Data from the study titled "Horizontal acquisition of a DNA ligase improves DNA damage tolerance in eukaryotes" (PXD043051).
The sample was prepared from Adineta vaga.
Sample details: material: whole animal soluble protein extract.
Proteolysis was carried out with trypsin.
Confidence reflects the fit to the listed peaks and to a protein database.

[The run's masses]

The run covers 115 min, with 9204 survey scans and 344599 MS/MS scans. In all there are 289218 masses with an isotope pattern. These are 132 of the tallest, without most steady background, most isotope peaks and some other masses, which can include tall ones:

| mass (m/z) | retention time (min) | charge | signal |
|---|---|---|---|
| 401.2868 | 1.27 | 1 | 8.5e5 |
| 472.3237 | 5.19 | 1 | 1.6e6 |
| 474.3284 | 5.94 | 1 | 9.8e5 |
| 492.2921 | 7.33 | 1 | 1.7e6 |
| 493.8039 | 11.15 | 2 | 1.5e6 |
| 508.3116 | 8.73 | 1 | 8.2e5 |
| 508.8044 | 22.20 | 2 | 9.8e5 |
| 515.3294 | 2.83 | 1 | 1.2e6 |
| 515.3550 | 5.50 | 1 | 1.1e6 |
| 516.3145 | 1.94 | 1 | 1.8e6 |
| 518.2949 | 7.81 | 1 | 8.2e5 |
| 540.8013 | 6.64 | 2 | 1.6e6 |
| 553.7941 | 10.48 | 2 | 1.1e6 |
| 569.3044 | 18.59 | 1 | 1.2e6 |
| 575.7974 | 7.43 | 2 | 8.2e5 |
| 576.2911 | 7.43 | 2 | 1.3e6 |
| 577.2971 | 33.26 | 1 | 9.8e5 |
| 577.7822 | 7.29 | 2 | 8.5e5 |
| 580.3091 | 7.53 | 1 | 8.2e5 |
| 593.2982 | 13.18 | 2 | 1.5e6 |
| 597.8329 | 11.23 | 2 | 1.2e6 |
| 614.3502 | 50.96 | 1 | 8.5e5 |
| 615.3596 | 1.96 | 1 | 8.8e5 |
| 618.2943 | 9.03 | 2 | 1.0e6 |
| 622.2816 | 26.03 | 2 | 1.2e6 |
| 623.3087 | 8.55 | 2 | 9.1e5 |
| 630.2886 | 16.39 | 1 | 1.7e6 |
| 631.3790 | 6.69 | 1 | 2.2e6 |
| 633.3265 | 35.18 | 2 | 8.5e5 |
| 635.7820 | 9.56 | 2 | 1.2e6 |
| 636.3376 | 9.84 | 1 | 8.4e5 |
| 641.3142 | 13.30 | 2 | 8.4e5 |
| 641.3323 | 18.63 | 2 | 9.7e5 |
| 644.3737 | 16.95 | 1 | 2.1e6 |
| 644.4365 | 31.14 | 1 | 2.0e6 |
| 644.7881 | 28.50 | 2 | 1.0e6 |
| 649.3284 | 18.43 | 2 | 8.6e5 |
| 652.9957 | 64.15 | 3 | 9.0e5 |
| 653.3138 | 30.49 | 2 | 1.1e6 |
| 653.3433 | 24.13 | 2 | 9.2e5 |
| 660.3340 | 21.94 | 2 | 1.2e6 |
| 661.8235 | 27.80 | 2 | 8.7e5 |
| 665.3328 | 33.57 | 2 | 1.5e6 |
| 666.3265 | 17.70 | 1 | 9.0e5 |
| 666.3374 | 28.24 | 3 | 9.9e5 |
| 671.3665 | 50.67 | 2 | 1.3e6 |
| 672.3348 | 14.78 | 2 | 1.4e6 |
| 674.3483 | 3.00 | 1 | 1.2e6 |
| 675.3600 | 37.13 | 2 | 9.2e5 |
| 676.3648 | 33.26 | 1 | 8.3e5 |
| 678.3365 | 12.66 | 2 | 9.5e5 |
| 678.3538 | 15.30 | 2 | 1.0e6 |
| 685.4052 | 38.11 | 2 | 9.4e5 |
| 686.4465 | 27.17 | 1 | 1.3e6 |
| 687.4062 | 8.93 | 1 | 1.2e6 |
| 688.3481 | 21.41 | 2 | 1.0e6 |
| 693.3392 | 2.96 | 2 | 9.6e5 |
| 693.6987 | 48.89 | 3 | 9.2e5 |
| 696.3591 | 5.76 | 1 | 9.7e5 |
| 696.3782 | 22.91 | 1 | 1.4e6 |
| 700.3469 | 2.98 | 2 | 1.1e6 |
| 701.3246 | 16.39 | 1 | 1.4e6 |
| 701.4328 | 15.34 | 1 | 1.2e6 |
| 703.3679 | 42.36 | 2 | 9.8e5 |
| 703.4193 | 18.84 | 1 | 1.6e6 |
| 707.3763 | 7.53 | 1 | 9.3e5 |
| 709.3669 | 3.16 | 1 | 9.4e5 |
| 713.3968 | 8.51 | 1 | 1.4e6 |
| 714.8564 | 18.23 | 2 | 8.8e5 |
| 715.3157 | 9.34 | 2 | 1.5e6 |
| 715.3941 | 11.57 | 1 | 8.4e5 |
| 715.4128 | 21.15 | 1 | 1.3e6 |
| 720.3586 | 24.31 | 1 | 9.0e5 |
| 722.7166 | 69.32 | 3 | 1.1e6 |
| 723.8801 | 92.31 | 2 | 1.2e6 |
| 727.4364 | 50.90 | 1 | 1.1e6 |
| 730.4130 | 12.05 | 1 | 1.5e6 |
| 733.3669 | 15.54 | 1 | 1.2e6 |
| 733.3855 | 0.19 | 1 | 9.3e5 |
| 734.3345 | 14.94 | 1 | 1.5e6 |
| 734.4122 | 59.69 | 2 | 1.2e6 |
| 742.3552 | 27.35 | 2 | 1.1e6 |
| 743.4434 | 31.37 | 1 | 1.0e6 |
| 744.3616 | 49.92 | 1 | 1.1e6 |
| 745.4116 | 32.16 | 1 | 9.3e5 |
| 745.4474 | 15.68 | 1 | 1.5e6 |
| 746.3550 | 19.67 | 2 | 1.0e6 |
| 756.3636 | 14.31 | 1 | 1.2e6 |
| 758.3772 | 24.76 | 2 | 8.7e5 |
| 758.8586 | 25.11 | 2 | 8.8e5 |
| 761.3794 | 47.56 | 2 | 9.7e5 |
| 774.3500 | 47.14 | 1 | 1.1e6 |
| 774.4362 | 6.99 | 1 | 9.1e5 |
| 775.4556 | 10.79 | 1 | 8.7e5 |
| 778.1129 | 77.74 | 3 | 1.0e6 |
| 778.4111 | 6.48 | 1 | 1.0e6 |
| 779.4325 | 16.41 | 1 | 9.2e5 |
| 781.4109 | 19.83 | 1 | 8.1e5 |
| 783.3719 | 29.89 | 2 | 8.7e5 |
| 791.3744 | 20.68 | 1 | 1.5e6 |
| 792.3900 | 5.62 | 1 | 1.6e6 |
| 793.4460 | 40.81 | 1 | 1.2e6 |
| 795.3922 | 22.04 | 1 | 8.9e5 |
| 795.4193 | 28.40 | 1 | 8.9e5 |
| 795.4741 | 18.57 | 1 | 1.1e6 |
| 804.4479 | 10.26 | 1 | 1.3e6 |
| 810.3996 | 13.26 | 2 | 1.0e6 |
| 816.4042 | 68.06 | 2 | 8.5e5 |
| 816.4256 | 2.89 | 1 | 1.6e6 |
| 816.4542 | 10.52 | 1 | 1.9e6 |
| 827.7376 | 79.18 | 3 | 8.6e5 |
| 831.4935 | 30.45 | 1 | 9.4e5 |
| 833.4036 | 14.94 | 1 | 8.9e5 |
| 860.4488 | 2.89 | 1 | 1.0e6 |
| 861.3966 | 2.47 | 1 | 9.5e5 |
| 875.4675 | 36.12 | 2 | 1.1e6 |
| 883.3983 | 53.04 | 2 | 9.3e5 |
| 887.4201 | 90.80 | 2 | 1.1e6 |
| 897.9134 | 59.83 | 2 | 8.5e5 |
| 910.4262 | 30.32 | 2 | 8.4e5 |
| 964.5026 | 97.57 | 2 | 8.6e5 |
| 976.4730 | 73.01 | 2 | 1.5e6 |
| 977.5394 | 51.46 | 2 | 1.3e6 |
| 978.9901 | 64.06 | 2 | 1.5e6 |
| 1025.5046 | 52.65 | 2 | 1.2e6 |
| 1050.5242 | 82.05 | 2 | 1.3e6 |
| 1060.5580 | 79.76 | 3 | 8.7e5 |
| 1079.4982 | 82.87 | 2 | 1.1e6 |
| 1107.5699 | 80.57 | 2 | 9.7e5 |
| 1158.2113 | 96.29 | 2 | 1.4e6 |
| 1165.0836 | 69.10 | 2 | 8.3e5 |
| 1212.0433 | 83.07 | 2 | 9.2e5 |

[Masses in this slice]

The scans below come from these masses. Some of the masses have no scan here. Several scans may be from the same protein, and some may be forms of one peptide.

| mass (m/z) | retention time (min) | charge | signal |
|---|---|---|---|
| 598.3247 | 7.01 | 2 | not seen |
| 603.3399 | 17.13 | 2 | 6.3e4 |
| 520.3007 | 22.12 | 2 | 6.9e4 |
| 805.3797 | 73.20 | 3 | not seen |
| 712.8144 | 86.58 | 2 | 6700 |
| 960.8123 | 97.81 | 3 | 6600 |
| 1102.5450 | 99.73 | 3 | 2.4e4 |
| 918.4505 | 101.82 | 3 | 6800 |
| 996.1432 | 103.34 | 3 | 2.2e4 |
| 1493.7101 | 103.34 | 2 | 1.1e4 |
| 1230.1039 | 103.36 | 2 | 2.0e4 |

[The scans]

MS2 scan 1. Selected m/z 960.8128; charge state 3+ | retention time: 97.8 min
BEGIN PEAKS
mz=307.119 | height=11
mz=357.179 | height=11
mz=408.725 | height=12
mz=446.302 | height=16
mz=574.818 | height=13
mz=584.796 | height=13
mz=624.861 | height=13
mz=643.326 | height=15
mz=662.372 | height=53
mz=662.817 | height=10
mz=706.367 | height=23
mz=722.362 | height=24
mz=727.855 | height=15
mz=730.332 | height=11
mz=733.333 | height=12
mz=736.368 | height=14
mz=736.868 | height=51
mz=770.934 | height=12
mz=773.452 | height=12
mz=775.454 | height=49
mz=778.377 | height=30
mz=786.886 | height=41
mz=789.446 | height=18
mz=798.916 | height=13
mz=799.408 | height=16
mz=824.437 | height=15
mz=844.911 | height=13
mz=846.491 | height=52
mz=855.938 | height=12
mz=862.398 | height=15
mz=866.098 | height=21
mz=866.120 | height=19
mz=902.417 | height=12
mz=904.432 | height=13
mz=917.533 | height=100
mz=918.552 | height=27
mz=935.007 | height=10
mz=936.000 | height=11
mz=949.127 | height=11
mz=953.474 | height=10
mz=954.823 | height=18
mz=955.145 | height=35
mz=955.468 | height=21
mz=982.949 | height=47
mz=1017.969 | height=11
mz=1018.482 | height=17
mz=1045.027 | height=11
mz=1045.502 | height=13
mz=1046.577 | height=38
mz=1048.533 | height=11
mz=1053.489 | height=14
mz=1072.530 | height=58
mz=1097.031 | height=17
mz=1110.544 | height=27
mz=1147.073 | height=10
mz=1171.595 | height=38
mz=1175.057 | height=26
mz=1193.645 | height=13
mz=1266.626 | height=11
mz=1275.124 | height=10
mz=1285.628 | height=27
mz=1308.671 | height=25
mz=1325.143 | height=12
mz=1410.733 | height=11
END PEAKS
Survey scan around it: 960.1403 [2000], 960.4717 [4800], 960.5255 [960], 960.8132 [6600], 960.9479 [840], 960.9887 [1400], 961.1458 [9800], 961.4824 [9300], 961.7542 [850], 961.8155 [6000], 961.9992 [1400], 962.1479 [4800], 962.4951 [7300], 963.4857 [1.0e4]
Best hit: KTLDTNNDGLVNWTDFEAAIESIVSK
P(correct): 0.99
Runners-up: n/a
Protein: EF-hand domain-containing protein (BJG266_LOCUS14676, A0A815IEC4, Adineta steineri)
Interpreted peaks: 917.533 = y9; 1072.530 = b10; 662.372 = y6; 846.491 = y8; 775.454 = y7; 786.886 = b14^2+; 1046.577 = y10; 1171.595 = b11; 955.145 = prec-17^3+; 778.377 = b14-17^2+; 1285.628 = b12; 1308.671 = y12; 954.823 = prec-18^3+; 446.302 = y4; 727.855 = b13-17^2+; 643.326 = b12^2+; 1053.489 = b19^2+; 736.368 = b13^2+; 1193.645 = y11; 902.417 = b8; 1017.969 = b18^2+

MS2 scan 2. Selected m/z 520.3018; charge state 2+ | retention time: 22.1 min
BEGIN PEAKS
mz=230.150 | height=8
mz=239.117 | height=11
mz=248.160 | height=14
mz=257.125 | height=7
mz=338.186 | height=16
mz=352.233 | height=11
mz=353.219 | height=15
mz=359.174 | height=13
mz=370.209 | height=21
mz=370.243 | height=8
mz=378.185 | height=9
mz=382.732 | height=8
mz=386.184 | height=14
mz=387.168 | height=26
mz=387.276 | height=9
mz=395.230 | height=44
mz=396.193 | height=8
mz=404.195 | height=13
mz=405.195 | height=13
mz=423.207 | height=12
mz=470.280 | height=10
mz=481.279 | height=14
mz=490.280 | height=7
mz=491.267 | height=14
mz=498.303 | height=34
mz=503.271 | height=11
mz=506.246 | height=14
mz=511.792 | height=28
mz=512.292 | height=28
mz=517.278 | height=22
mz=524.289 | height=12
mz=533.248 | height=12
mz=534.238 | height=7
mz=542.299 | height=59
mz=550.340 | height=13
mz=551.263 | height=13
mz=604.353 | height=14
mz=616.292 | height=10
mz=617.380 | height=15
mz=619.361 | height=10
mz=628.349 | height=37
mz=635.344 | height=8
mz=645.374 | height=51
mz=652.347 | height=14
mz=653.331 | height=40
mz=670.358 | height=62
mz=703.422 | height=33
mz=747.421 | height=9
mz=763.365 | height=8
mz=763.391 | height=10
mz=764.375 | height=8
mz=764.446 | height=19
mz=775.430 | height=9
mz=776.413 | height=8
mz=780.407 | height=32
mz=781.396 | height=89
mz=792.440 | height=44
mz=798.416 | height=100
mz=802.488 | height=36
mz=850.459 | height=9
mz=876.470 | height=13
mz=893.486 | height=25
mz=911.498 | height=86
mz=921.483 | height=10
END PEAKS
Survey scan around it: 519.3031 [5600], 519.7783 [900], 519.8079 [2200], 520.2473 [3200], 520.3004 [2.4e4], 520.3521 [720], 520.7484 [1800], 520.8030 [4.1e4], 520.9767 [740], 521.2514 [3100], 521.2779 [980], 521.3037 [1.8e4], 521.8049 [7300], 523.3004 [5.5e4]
Best hit: KLQQFFTK
P(correct): 0.99
Runners-up: n/a
Protein: EF-hand domain-containing protein (BJG266_LOCUS14676, A0A815IEC4, Adineta steineri)
Interpreted peaks: 798.416 = y6; 781.396 = y6-17; 911.498 = y7; 670.358 = y5; 542.299 = y4; 645.374 = b5; 792.440 = b6; 395.230 = y3; 653.331 = y5-17; 628.349 = b5-17; 498.303 = b4; 780.407 = y6-18; 512.292 = prec-17^2+ isotope; 511.792 = prec-17^2+; 893.486 = b7; 517.278 = LQQF internal; 370.209 = LQQ internal; 764.446 = a6; 353.219 = b3-17; 617.380 = a5; 652.347 = y5-18; 481.279 = b4-17; 248.160 = y2; 876.470 = b7-17; 551.263 = QQFF internal; 404.195 = QQF internal; 524.289 = y4-18; 352.233 = b3-18; 370.243 = b3; 396.193 = FFT internal; 230.150 = y2-18; 257.125 = QQ internal
Looks chimeric with: THVVLC(cam)ALK [z=2] - 491.267 = y4; 604.353 = y5; 703.422 = y6; 802.488 = y7

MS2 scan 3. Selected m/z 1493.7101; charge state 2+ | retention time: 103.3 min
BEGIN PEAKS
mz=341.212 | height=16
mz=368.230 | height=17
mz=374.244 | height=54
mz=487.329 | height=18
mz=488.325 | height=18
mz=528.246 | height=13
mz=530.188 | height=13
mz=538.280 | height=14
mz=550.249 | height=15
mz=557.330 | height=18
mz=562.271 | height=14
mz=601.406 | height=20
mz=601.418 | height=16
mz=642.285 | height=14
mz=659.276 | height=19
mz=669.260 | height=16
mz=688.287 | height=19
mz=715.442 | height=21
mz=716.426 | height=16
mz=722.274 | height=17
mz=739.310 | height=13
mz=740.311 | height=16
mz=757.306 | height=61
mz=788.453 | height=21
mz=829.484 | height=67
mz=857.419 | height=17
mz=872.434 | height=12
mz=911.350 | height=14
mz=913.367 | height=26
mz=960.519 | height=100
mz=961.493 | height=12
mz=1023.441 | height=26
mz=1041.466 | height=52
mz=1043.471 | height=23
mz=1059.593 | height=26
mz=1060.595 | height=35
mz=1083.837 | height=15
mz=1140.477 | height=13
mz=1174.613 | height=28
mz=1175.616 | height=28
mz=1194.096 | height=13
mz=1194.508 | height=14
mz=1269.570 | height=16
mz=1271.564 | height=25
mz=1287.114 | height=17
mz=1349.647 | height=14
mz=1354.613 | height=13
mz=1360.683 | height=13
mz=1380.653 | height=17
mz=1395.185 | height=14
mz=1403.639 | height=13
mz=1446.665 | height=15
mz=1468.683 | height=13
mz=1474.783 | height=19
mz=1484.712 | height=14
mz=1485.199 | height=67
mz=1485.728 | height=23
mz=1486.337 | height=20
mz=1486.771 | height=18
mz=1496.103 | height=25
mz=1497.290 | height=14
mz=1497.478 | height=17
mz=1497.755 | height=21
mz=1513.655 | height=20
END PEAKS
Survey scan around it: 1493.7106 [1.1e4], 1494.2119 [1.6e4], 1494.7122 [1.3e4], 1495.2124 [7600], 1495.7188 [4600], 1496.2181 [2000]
Best hit: AVGDANNDGNIDLDEWLDVMNDIIGGLK
P(correct): 0.98
Runners-up: n/a
Protein: a variant or close relative of EF-hand domain-containing protein (BJG266_LOCUS14676, A0A815IEC4, Adineta steineri)
Interpreted peaks: 960.519 = y9; 1485.199 = prec-17^2+; 829.484 = y8; 757.306 = b8; 374.244 = y4; 1041.466 = b11; 1175.616 = y11 isotope; 1174.613 = y11; 1023.441 = b11-18; 1059.593 = y10; 715.442 = y7; 1513.655 = b15; 487.329 = y5; 1287.114 = y23^2+; 1269.570 = b13; 642.285 = b7; 1484.712 = prec-18^2+; 911.350 = b10-17; 528.246 = b6; 739.310 = b8-18

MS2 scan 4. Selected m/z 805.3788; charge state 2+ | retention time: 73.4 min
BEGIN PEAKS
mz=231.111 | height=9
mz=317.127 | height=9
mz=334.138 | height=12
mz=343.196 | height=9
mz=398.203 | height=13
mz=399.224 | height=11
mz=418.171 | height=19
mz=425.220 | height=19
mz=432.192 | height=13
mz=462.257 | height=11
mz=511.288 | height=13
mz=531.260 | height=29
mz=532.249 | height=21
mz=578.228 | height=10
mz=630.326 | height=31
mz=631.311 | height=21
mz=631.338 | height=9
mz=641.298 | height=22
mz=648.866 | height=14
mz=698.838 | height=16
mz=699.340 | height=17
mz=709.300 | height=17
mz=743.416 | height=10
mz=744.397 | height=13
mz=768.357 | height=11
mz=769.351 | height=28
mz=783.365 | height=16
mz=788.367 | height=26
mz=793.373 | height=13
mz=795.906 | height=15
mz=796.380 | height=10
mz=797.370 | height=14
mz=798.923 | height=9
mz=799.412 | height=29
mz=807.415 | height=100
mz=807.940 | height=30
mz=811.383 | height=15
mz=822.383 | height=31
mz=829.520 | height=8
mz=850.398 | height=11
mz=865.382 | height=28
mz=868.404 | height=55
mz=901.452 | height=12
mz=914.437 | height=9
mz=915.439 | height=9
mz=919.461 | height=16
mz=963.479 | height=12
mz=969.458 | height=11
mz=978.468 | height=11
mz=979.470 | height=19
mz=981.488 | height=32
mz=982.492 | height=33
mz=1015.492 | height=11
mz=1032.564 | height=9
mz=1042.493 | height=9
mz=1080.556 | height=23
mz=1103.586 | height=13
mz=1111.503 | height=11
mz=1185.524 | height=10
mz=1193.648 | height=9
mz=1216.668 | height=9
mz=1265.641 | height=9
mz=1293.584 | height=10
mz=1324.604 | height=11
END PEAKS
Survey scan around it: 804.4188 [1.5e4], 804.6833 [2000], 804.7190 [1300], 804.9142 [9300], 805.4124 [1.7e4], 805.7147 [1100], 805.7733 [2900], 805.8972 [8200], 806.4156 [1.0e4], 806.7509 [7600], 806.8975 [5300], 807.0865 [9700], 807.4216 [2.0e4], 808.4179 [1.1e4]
Best hit: K(cam)MDYNLFSEFMK
P(correct): 0.60
Runners-up: KM(cam)DYNLFSEFMK (0.10); (cam)-KMDYNLFSEFMK (0.05)
Too few site-determining ions to place the modification firmly.
Protein: a variant or close relative of EF-hand domain-containing protein (BJG266_LOCUS14676, A0A815IEC4, Adineta steineri), if the peptide is right
Interpreted peaks, taking the likeliest candidate: 822.383 = b6; 788.367 = y6; 641.298 = y5; 425.220 = y3; 709.300 = b5; 432.192 = b3; 901.452 = y7; 1015.492 = y8; 969.458 = b7; 1185.524 = b9; 578.228 = b4-17; 1293.584 = y10

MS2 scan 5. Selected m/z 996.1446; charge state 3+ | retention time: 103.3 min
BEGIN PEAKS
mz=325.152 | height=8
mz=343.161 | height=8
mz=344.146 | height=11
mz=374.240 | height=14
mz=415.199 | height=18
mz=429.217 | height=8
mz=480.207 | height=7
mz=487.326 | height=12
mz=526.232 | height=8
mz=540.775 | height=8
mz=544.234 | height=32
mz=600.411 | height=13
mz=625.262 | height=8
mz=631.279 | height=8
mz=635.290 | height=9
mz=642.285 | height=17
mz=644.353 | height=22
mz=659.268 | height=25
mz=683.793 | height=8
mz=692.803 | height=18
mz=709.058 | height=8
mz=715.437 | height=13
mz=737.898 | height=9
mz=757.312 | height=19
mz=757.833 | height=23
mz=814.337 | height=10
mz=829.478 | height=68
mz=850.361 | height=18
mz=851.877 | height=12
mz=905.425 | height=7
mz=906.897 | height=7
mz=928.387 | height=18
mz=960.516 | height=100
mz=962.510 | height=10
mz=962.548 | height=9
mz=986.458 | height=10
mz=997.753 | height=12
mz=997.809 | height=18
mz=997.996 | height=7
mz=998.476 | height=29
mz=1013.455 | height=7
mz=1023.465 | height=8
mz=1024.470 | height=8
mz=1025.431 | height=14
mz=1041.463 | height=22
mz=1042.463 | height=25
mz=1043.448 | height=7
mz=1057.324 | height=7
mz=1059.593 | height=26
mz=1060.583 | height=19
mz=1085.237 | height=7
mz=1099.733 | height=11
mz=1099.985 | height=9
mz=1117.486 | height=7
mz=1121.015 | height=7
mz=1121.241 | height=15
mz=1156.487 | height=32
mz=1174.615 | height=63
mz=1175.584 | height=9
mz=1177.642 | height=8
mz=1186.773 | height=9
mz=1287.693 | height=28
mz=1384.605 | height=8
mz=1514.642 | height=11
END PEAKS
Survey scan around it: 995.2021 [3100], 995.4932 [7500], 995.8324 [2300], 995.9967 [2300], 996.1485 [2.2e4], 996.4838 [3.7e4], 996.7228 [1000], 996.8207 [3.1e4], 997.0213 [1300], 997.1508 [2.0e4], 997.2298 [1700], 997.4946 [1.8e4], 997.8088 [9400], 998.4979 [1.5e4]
The same neutral mass as scan 3, at another charge and at about the same time. Recurring here: scan 3's b11, y4, y5, y7, y8, y9, y10 and y11.
Best hit: AVGDANNDGNIDLDEWLDVMNDIIGGLK
P(correct): 0.99
Runners-up: n/a
Protein: a variant or close relative of EF-hand domain-containing protein (BJG266_LOCUS14676, A0A815IEC4, Adineta steineri)
Interpreted peaks: 960.516 = y9; 829.478 = y8; 1174.615 = y11; 1156.487 = b12; 1287.693 = y12; 1059.593 = y10; 1042.463 = b11 isotope; 644.353 = y12^2+; 1041.463 = b11; 757.312 = b8; 415.199 = WLD internal; 928.387 = b10; 642.285 = b7; 374.240 = y4; 715.437 = y7; 600.411 = y6; 487.326 = y5; 344.146 = DLD internal; 814.337 = b9; 1384.605 = b14; 325.152 = b4-18; 343.161 = b4; 429.217 = EWL internal; 625.262 = b7-17

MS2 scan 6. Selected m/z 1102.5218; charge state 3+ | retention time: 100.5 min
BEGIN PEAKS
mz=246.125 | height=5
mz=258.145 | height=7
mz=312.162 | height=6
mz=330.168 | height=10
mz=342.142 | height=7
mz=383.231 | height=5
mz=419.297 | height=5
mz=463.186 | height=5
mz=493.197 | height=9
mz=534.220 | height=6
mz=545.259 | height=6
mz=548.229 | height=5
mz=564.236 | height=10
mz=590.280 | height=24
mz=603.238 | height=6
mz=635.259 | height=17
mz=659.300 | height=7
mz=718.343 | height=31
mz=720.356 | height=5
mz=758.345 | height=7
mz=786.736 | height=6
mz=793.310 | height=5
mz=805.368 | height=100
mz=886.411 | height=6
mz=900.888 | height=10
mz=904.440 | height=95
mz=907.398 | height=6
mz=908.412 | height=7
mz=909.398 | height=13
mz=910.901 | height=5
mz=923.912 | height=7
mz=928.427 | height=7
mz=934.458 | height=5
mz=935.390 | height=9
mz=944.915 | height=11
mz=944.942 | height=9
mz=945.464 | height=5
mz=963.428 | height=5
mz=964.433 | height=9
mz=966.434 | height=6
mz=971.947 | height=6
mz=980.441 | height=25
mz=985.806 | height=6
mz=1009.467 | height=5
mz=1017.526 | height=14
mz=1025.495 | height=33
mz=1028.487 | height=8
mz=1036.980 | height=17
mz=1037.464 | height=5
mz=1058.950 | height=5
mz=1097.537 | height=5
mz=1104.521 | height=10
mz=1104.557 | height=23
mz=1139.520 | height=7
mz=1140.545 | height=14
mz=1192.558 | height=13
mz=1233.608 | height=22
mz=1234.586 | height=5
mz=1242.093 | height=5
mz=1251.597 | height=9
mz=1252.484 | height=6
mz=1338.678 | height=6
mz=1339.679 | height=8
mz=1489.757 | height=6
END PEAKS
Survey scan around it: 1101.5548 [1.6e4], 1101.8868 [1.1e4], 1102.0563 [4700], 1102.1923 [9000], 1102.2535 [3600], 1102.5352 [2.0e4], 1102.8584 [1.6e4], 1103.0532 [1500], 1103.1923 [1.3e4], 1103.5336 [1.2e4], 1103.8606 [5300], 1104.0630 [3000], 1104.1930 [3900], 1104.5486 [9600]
Best hit: TLDTNND(-h2o)GLVNWTDFEAAIESIVSQEDAQK
P(correct): 0.35
Runners-up: n/a
Protein: a variant or close relative of EF-hand domain-containing protein (BJG266_LOCUS14676, A0A815IEC4, Adineta steineri), if the peptide is right
Interpreted peaks: 805.368 = y7; 904.440 = y8; 1025.495 = b10; 718.343 = y6; 590.280 = y5; 1104.557 = y10; 1233.608 = y11; 1017.526 = y9; 909.398 = b9-17; 330.168 = b3; 493.197 = TDFE internal; 908.412 = b9-18; 659.300 = b6; 258.145 = y2-17; 545.259 = b5; 463.186 = DFEA internal

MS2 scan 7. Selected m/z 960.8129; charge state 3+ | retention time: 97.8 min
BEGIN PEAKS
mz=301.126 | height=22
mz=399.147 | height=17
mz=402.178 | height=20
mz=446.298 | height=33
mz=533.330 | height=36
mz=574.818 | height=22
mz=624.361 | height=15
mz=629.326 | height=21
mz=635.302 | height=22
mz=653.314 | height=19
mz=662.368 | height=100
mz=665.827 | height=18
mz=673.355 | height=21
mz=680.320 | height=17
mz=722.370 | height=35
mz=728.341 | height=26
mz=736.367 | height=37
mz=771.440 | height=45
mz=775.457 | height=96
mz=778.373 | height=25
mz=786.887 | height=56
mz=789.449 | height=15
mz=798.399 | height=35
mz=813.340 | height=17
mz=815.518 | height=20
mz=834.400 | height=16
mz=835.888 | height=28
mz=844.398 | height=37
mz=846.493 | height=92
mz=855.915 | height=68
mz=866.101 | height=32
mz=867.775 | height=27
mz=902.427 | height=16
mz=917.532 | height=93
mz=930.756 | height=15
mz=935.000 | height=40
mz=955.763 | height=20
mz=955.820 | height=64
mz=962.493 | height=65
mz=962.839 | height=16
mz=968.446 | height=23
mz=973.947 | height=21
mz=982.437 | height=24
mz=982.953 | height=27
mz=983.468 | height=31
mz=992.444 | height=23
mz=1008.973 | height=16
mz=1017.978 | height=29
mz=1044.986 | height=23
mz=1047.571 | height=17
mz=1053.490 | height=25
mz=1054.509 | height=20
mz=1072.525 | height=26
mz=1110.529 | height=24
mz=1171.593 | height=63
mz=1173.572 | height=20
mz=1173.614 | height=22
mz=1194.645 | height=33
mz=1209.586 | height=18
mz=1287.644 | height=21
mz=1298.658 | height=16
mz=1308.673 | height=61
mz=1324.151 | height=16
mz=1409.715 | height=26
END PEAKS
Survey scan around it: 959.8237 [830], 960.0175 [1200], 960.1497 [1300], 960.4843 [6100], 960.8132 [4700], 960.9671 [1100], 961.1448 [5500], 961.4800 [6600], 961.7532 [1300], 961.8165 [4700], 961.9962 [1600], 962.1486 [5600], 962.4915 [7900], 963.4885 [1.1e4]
The same precursor as scan 1 and at about the same time. The peaks in common include that scan's b18^2+, b19^2+, y4, y6, y7, y8, y9 and y12.
Best hit: KTLDTNNDGLVNWTDFEAAIESIVSK
P(correct): 0.99
Runners-up: n/a
Protein: EF-hand domain-containing protein (BJG266_LOCUS14676, A0A815IEC4, Adineta steineri)
Interpreted peaks: 662.368 = y6; 775.457 = y7; 917.532 = y9; 846.493 = y8; 1171.593 = b11; 1308.673 = y12; 786.887 = b14^2+; 736.367 = b13^2+; 844.398 = b15^2+; 533.330 = y5; 798.399 = y14^2+; 446.298 = y4; 1017.978 = b18^2+; 835.888 = b15-17^2+; 1072.525 = b10; 1409.715 = y13; 778.373 = b14-17^2+; 1053.490 = b19^2+; 1044.986 = b19-17^2+; 673.355 = b6; 973.947 = b17-17^2+; 402.178 = NWT internal; 1054.509 = b10-18; 1008.973 = b18-18^2+; 1324.151 = b24^2+; 902.427 = b8

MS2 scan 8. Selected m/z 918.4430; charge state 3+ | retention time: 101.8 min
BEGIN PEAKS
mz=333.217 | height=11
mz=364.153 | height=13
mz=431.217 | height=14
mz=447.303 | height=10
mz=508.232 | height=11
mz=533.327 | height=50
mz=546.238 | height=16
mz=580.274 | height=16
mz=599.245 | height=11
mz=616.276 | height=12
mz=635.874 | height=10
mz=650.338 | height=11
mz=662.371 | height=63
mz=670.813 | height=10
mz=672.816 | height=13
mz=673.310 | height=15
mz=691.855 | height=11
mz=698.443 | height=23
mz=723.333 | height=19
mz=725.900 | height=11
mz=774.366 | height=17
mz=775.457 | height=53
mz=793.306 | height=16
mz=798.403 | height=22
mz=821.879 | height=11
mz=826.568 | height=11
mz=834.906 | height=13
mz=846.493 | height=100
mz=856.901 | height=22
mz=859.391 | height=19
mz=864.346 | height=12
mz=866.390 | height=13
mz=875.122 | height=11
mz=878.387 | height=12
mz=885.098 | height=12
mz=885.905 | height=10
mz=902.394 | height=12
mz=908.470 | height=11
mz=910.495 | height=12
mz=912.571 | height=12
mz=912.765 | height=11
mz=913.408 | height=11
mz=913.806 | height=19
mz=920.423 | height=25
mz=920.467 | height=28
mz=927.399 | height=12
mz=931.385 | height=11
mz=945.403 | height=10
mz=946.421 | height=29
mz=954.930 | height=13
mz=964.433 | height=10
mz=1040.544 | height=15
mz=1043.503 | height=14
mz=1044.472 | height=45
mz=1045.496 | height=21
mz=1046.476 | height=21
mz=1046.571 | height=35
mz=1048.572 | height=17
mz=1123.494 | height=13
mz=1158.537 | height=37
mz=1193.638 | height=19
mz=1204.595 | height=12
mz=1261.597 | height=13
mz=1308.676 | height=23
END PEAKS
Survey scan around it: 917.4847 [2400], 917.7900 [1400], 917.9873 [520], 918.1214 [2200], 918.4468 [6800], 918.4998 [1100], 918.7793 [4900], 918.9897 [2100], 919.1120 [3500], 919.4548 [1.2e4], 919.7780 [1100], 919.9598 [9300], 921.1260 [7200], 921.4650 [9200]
Compared with scan 1, the neutral mass is about 127.11 Da lighter. Recurring here: that scan's y6, y7, y8, y10, y11 and y12. Moved by the same mass: that scan's b10 to 945.403 (b9 here), b11 to 1044.472 (b10 here), b12 to 1158.537 (b11 here).
Best hit: TLDTN(deam)NDGLVNWTDFEAAIESIVSK
P(correct): 0.70
Runners-up: TLDTNN(deam)DGLVNWTDFEAAIESIVSK (0.20); TLDTNNDGLVN(deam)WTDFEAAIESIVSK (0.05)
Too few site-determining ions to place the modification firmly.
Protein: EF-hand domain-containing protein (BJG266_LOCUS14676, A0A815IEC4, Adineta steineri)
Interpreted peaks, taking the likeliest candidate: 846.493 = y8; 662.371 = y6; 775.457 = y7; 533.327 = y5; 1044.472 = b10; 1158.537 = b11; 1046.571 = y10; 1308.676 = y12; 798.403 = y14^2+; 1193.638 = y11; 546.238 = b5; 431.217 = b4; 364.153 = TDF internal; 1261.597 = y23-17^2+; 927.399 = b9-18; 912.765 = prec-17^3+; 333.217 = y3; 945.403 = b9

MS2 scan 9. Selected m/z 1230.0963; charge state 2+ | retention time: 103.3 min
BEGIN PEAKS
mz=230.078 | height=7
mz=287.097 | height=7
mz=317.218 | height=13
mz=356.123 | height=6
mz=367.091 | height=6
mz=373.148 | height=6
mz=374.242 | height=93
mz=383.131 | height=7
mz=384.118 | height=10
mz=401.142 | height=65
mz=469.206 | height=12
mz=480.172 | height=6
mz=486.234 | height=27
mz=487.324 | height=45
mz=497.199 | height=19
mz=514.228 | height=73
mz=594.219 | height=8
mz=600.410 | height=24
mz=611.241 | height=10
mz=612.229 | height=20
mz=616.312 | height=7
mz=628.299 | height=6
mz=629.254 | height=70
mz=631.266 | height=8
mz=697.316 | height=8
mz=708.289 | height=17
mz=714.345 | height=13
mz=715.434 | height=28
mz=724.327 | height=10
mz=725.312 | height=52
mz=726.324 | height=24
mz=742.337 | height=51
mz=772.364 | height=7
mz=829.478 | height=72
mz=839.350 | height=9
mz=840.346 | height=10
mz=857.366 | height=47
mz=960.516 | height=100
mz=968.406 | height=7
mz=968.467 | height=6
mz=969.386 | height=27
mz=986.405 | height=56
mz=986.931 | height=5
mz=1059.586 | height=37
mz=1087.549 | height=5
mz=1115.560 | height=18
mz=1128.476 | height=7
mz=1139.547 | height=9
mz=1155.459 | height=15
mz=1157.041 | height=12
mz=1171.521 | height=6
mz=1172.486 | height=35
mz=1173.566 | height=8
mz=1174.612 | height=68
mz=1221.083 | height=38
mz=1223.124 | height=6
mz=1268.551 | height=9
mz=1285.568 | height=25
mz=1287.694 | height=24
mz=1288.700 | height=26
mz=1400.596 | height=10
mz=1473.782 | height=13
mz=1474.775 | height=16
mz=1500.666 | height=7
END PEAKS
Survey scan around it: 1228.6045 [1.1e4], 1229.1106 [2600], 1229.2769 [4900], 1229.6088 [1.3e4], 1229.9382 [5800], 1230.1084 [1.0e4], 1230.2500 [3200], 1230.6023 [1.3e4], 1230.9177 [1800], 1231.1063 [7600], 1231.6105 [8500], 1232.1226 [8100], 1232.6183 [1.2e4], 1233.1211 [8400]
Relative to scan 3, this peptide measures about 527.23 Da lighter. Recurring here: scan 3's y4, y5, y7, y8, y9, y10 and y11. Shifted by that mass: scan 3's b8 to 230.078 (b2 here), b11 to 514.228 (b5 here), b13 to 742.337 (b7 here), b15 to 986.405 (b9 here).
Best hit: NDGNIDLDEWLDVMNDIIGGLK
P(correct): 0.99
Runners-up: n/a
Protein: a variant or close relative of EF-hand domain-containing protein (BJG266_LOCUS14676, A0A815IEC4, Adineta steineri)
Interpreted peaks: 960.516 = y9; 374.242 = y4; 514.228 = b5; 829.478 = y8; 629.254 = b6; 1174.612 = y11; 401.142 = b4; 986.405 = b9; 725.312 = b7-17; 742.337 = b7; 857.366 = b8; 487.324 = y5; 1221.083 = prec-18^2+; 1059.586 = y10; 1172.486 = b10; 715.434 = y7; 969.386 = b9-17; 486.234 = a5; 1288.700 = y12 isotope; 1285.568 = b11; 1287.694 = y12; 600.410 = y6; 612.229 = b6-17; 497.199 = b5-17; 1115.560 = y20^2+; 1474.775 = y13 isotope; 1155.459 = b10-17; 714.345 = a7; 317.218 = y3; 1473.782 = y13; 611.241 = b6-18; 840.346 = b8-17; 724.327 = b7-18; 384.118 = b4-17; 1400.596 = b12; 1268.551 = b11-17; 839.350 = b8-18; 968.406 = b9-18; 287.097 = b3; 383.131 = b4-18; 230.078 = b2; 373.148 = a4

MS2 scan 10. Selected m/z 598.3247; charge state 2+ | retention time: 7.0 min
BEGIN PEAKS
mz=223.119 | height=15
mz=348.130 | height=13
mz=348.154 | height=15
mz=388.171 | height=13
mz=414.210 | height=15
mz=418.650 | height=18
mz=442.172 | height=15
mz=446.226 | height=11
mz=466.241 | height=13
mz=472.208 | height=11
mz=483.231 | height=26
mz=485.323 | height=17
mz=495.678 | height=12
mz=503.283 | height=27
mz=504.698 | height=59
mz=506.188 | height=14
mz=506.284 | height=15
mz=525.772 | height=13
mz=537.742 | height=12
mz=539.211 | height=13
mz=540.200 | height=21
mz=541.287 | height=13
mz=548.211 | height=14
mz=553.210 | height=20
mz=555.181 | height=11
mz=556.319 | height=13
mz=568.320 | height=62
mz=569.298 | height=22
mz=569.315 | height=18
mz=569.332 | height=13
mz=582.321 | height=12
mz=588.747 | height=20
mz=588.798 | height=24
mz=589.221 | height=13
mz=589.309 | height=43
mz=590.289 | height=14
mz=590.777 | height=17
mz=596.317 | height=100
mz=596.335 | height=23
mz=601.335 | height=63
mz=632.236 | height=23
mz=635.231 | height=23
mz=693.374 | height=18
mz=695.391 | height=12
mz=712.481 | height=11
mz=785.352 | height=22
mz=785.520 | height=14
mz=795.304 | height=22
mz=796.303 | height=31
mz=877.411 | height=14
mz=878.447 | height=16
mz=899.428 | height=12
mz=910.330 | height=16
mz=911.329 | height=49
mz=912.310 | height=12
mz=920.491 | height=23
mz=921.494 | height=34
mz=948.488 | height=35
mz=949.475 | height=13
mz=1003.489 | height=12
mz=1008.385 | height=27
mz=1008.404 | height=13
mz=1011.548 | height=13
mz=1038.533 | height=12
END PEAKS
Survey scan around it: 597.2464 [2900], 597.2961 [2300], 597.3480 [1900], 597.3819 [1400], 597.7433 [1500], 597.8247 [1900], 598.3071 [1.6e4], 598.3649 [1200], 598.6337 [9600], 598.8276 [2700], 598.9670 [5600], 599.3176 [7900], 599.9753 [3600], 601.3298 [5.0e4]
Best hit: PRDNIPPSATK
P(correct): 0.90
Runners-up: n/a
Protein: EF-hand domain-containing protein (BJG266_LOCUS14676, A0A815IEC4, Adineta steineri)
Interpreted peaks: 596.317 = b5; 568.320 = a5; 948.488 = b9; 503.283 = y5; 483.231 = b4; 920.491 = a9; 693.374 = b6; 541.287 = y10-17^2+; 466.241 = b9-17^2+; 582.321 = y6-18

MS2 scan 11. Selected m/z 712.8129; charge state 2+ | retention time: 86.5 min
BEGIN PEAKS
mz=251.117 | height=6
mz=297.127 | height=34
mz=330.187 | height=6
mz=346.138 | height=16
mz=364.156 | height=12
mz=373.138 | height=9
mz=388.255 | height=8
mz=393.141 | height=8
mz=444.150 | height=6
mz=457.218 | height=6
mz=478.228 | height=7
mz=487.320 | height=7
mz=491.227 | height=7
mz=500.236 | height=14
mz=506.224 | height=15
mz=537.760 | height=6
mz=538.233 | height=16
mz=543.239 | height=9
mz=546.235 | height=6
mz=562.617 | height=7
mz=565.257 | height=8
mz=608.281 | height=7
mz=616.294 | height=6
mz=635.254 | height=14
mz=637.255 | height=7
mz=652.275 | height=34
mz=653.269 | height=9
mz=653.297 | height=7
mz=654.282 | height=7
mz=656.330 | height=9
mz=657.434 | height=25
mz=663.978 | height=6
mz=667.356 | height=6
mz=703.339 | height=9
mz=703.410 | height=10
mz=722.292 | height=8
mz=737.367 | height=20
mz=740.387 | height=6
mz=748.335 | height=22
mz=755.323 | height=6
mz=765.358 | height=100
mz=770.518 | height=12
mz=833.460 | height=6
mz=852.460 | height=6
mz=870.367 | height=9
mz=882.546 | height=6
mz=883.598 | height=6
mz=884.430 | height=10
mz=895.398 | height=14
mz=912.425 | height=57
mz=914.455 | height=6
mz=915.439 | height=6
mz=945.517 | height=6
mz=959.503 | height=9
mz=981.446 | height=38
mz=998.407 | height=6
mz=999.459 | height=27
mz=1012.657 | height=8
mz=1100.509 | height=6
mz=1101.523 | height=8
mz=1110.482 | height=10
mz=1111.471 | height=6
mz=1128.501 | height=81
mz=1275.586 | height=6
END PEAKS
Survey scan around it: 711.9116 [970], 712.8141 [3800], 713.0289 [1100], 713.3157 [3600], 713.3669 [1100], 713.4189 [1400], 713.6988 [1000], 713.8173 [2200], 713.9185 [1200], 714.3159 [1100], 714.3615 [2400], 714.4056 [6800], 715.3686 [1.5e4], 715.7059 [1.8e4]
Best hit: KMDYNLFSEFM
P(correct): 0.99
Runners-up: n/a
Protein: a variant or close relative of EF-hand domain-containing protein (BJG266_LOCUS14676, A0A815IEC4, Adineta steineri)
Interpreted peaks: 765.358 = b6; 1128.501 = b9; 912.425 = b7; 981.446 = b8-18; 652.275 = b5; 297.127 = y2; 999.459 = b8; 748.335 = b6-17; 737.367 = a6; 538.233 = b4; 506.224 = DYNL internal; 500.236 = b8^2+; 895.398 = b7-17; 635.254 = b5-17; 1110.482 = b9-18; 884.430 = a7; 870.367 = y7-17; 393.141 = DYN internal; 491.227 = b8-18^2+; 1100.509 = a9; 1111.471 = b9-17; 1275.586 = b10

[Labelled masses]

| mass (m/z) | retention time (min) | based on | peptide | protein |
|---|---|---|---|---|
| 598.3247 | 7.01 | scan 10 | PRDNIPPSATK | EF-hand domain-containing protein (A0A815IEC4) |
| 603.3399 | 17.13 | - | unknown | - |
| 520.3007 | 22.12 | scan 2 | KLQQFFTK | EF-hand domain-containing protein (A0A815IEC4) |
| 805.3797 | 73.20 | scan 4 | K(cam)MDYNLFSEFMK (uncertain) | a variant or close relative of EF-hand domain-containing protein (A0A815IEC4), if the peptide is right |
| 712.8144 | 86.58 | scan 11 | KMDYNLFSEFM | a variant or close relative of EF-hand domain-containing protein (A0A815IEC4) |
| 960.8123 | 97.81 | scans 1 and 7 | KTLDTNNDGLVNWTDFEAAIESIVSK | EF-hand domain-containing protein (A0A815IEC4) |
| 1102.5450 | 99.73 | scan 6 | TLDTNND(-h2o)GLVNWTDFEAAIESIVSQEDAQK (only a guess) | a variant or close relative of EF-hand domain-containing protein (A0A815IEC4), if the peptide is right |
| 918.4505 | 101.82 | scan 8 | TLDTN(deam)NDGLVNWTDFEAAIESIVSK (site uncertain) | EF-hand domain-containing protein (A0A815IEC4) |
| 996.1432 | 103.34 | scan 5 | AVGDANNDGNIDLDEWLDVMNDIIGGLK | a variant or close relative of EF-hand domain-containing protein (A0A815IEC4) |
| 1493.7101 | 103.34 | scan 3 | AVGDANNDGNIDLDEWLDVMNDIIGGLK | a variant or close relative of EF-hand domain-containing protein (A0A815IEC4) |
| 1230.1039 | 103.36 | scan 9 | NDGNIDLDEWLDVMNDIIGGLK | a variant or close relative of EF-hand domain-containing protein (A0A815IEC4) |

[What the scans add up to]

- Scans 1, 2, 3, 5, 7, 8, 9, 10 and 11: 7 peptides of EF-hand domain-containing protein (BJG266_LOCUS14676, A0A815IEC4, Adineta steineri) or of its close relatives. Scans 4 and 6 may belong here too.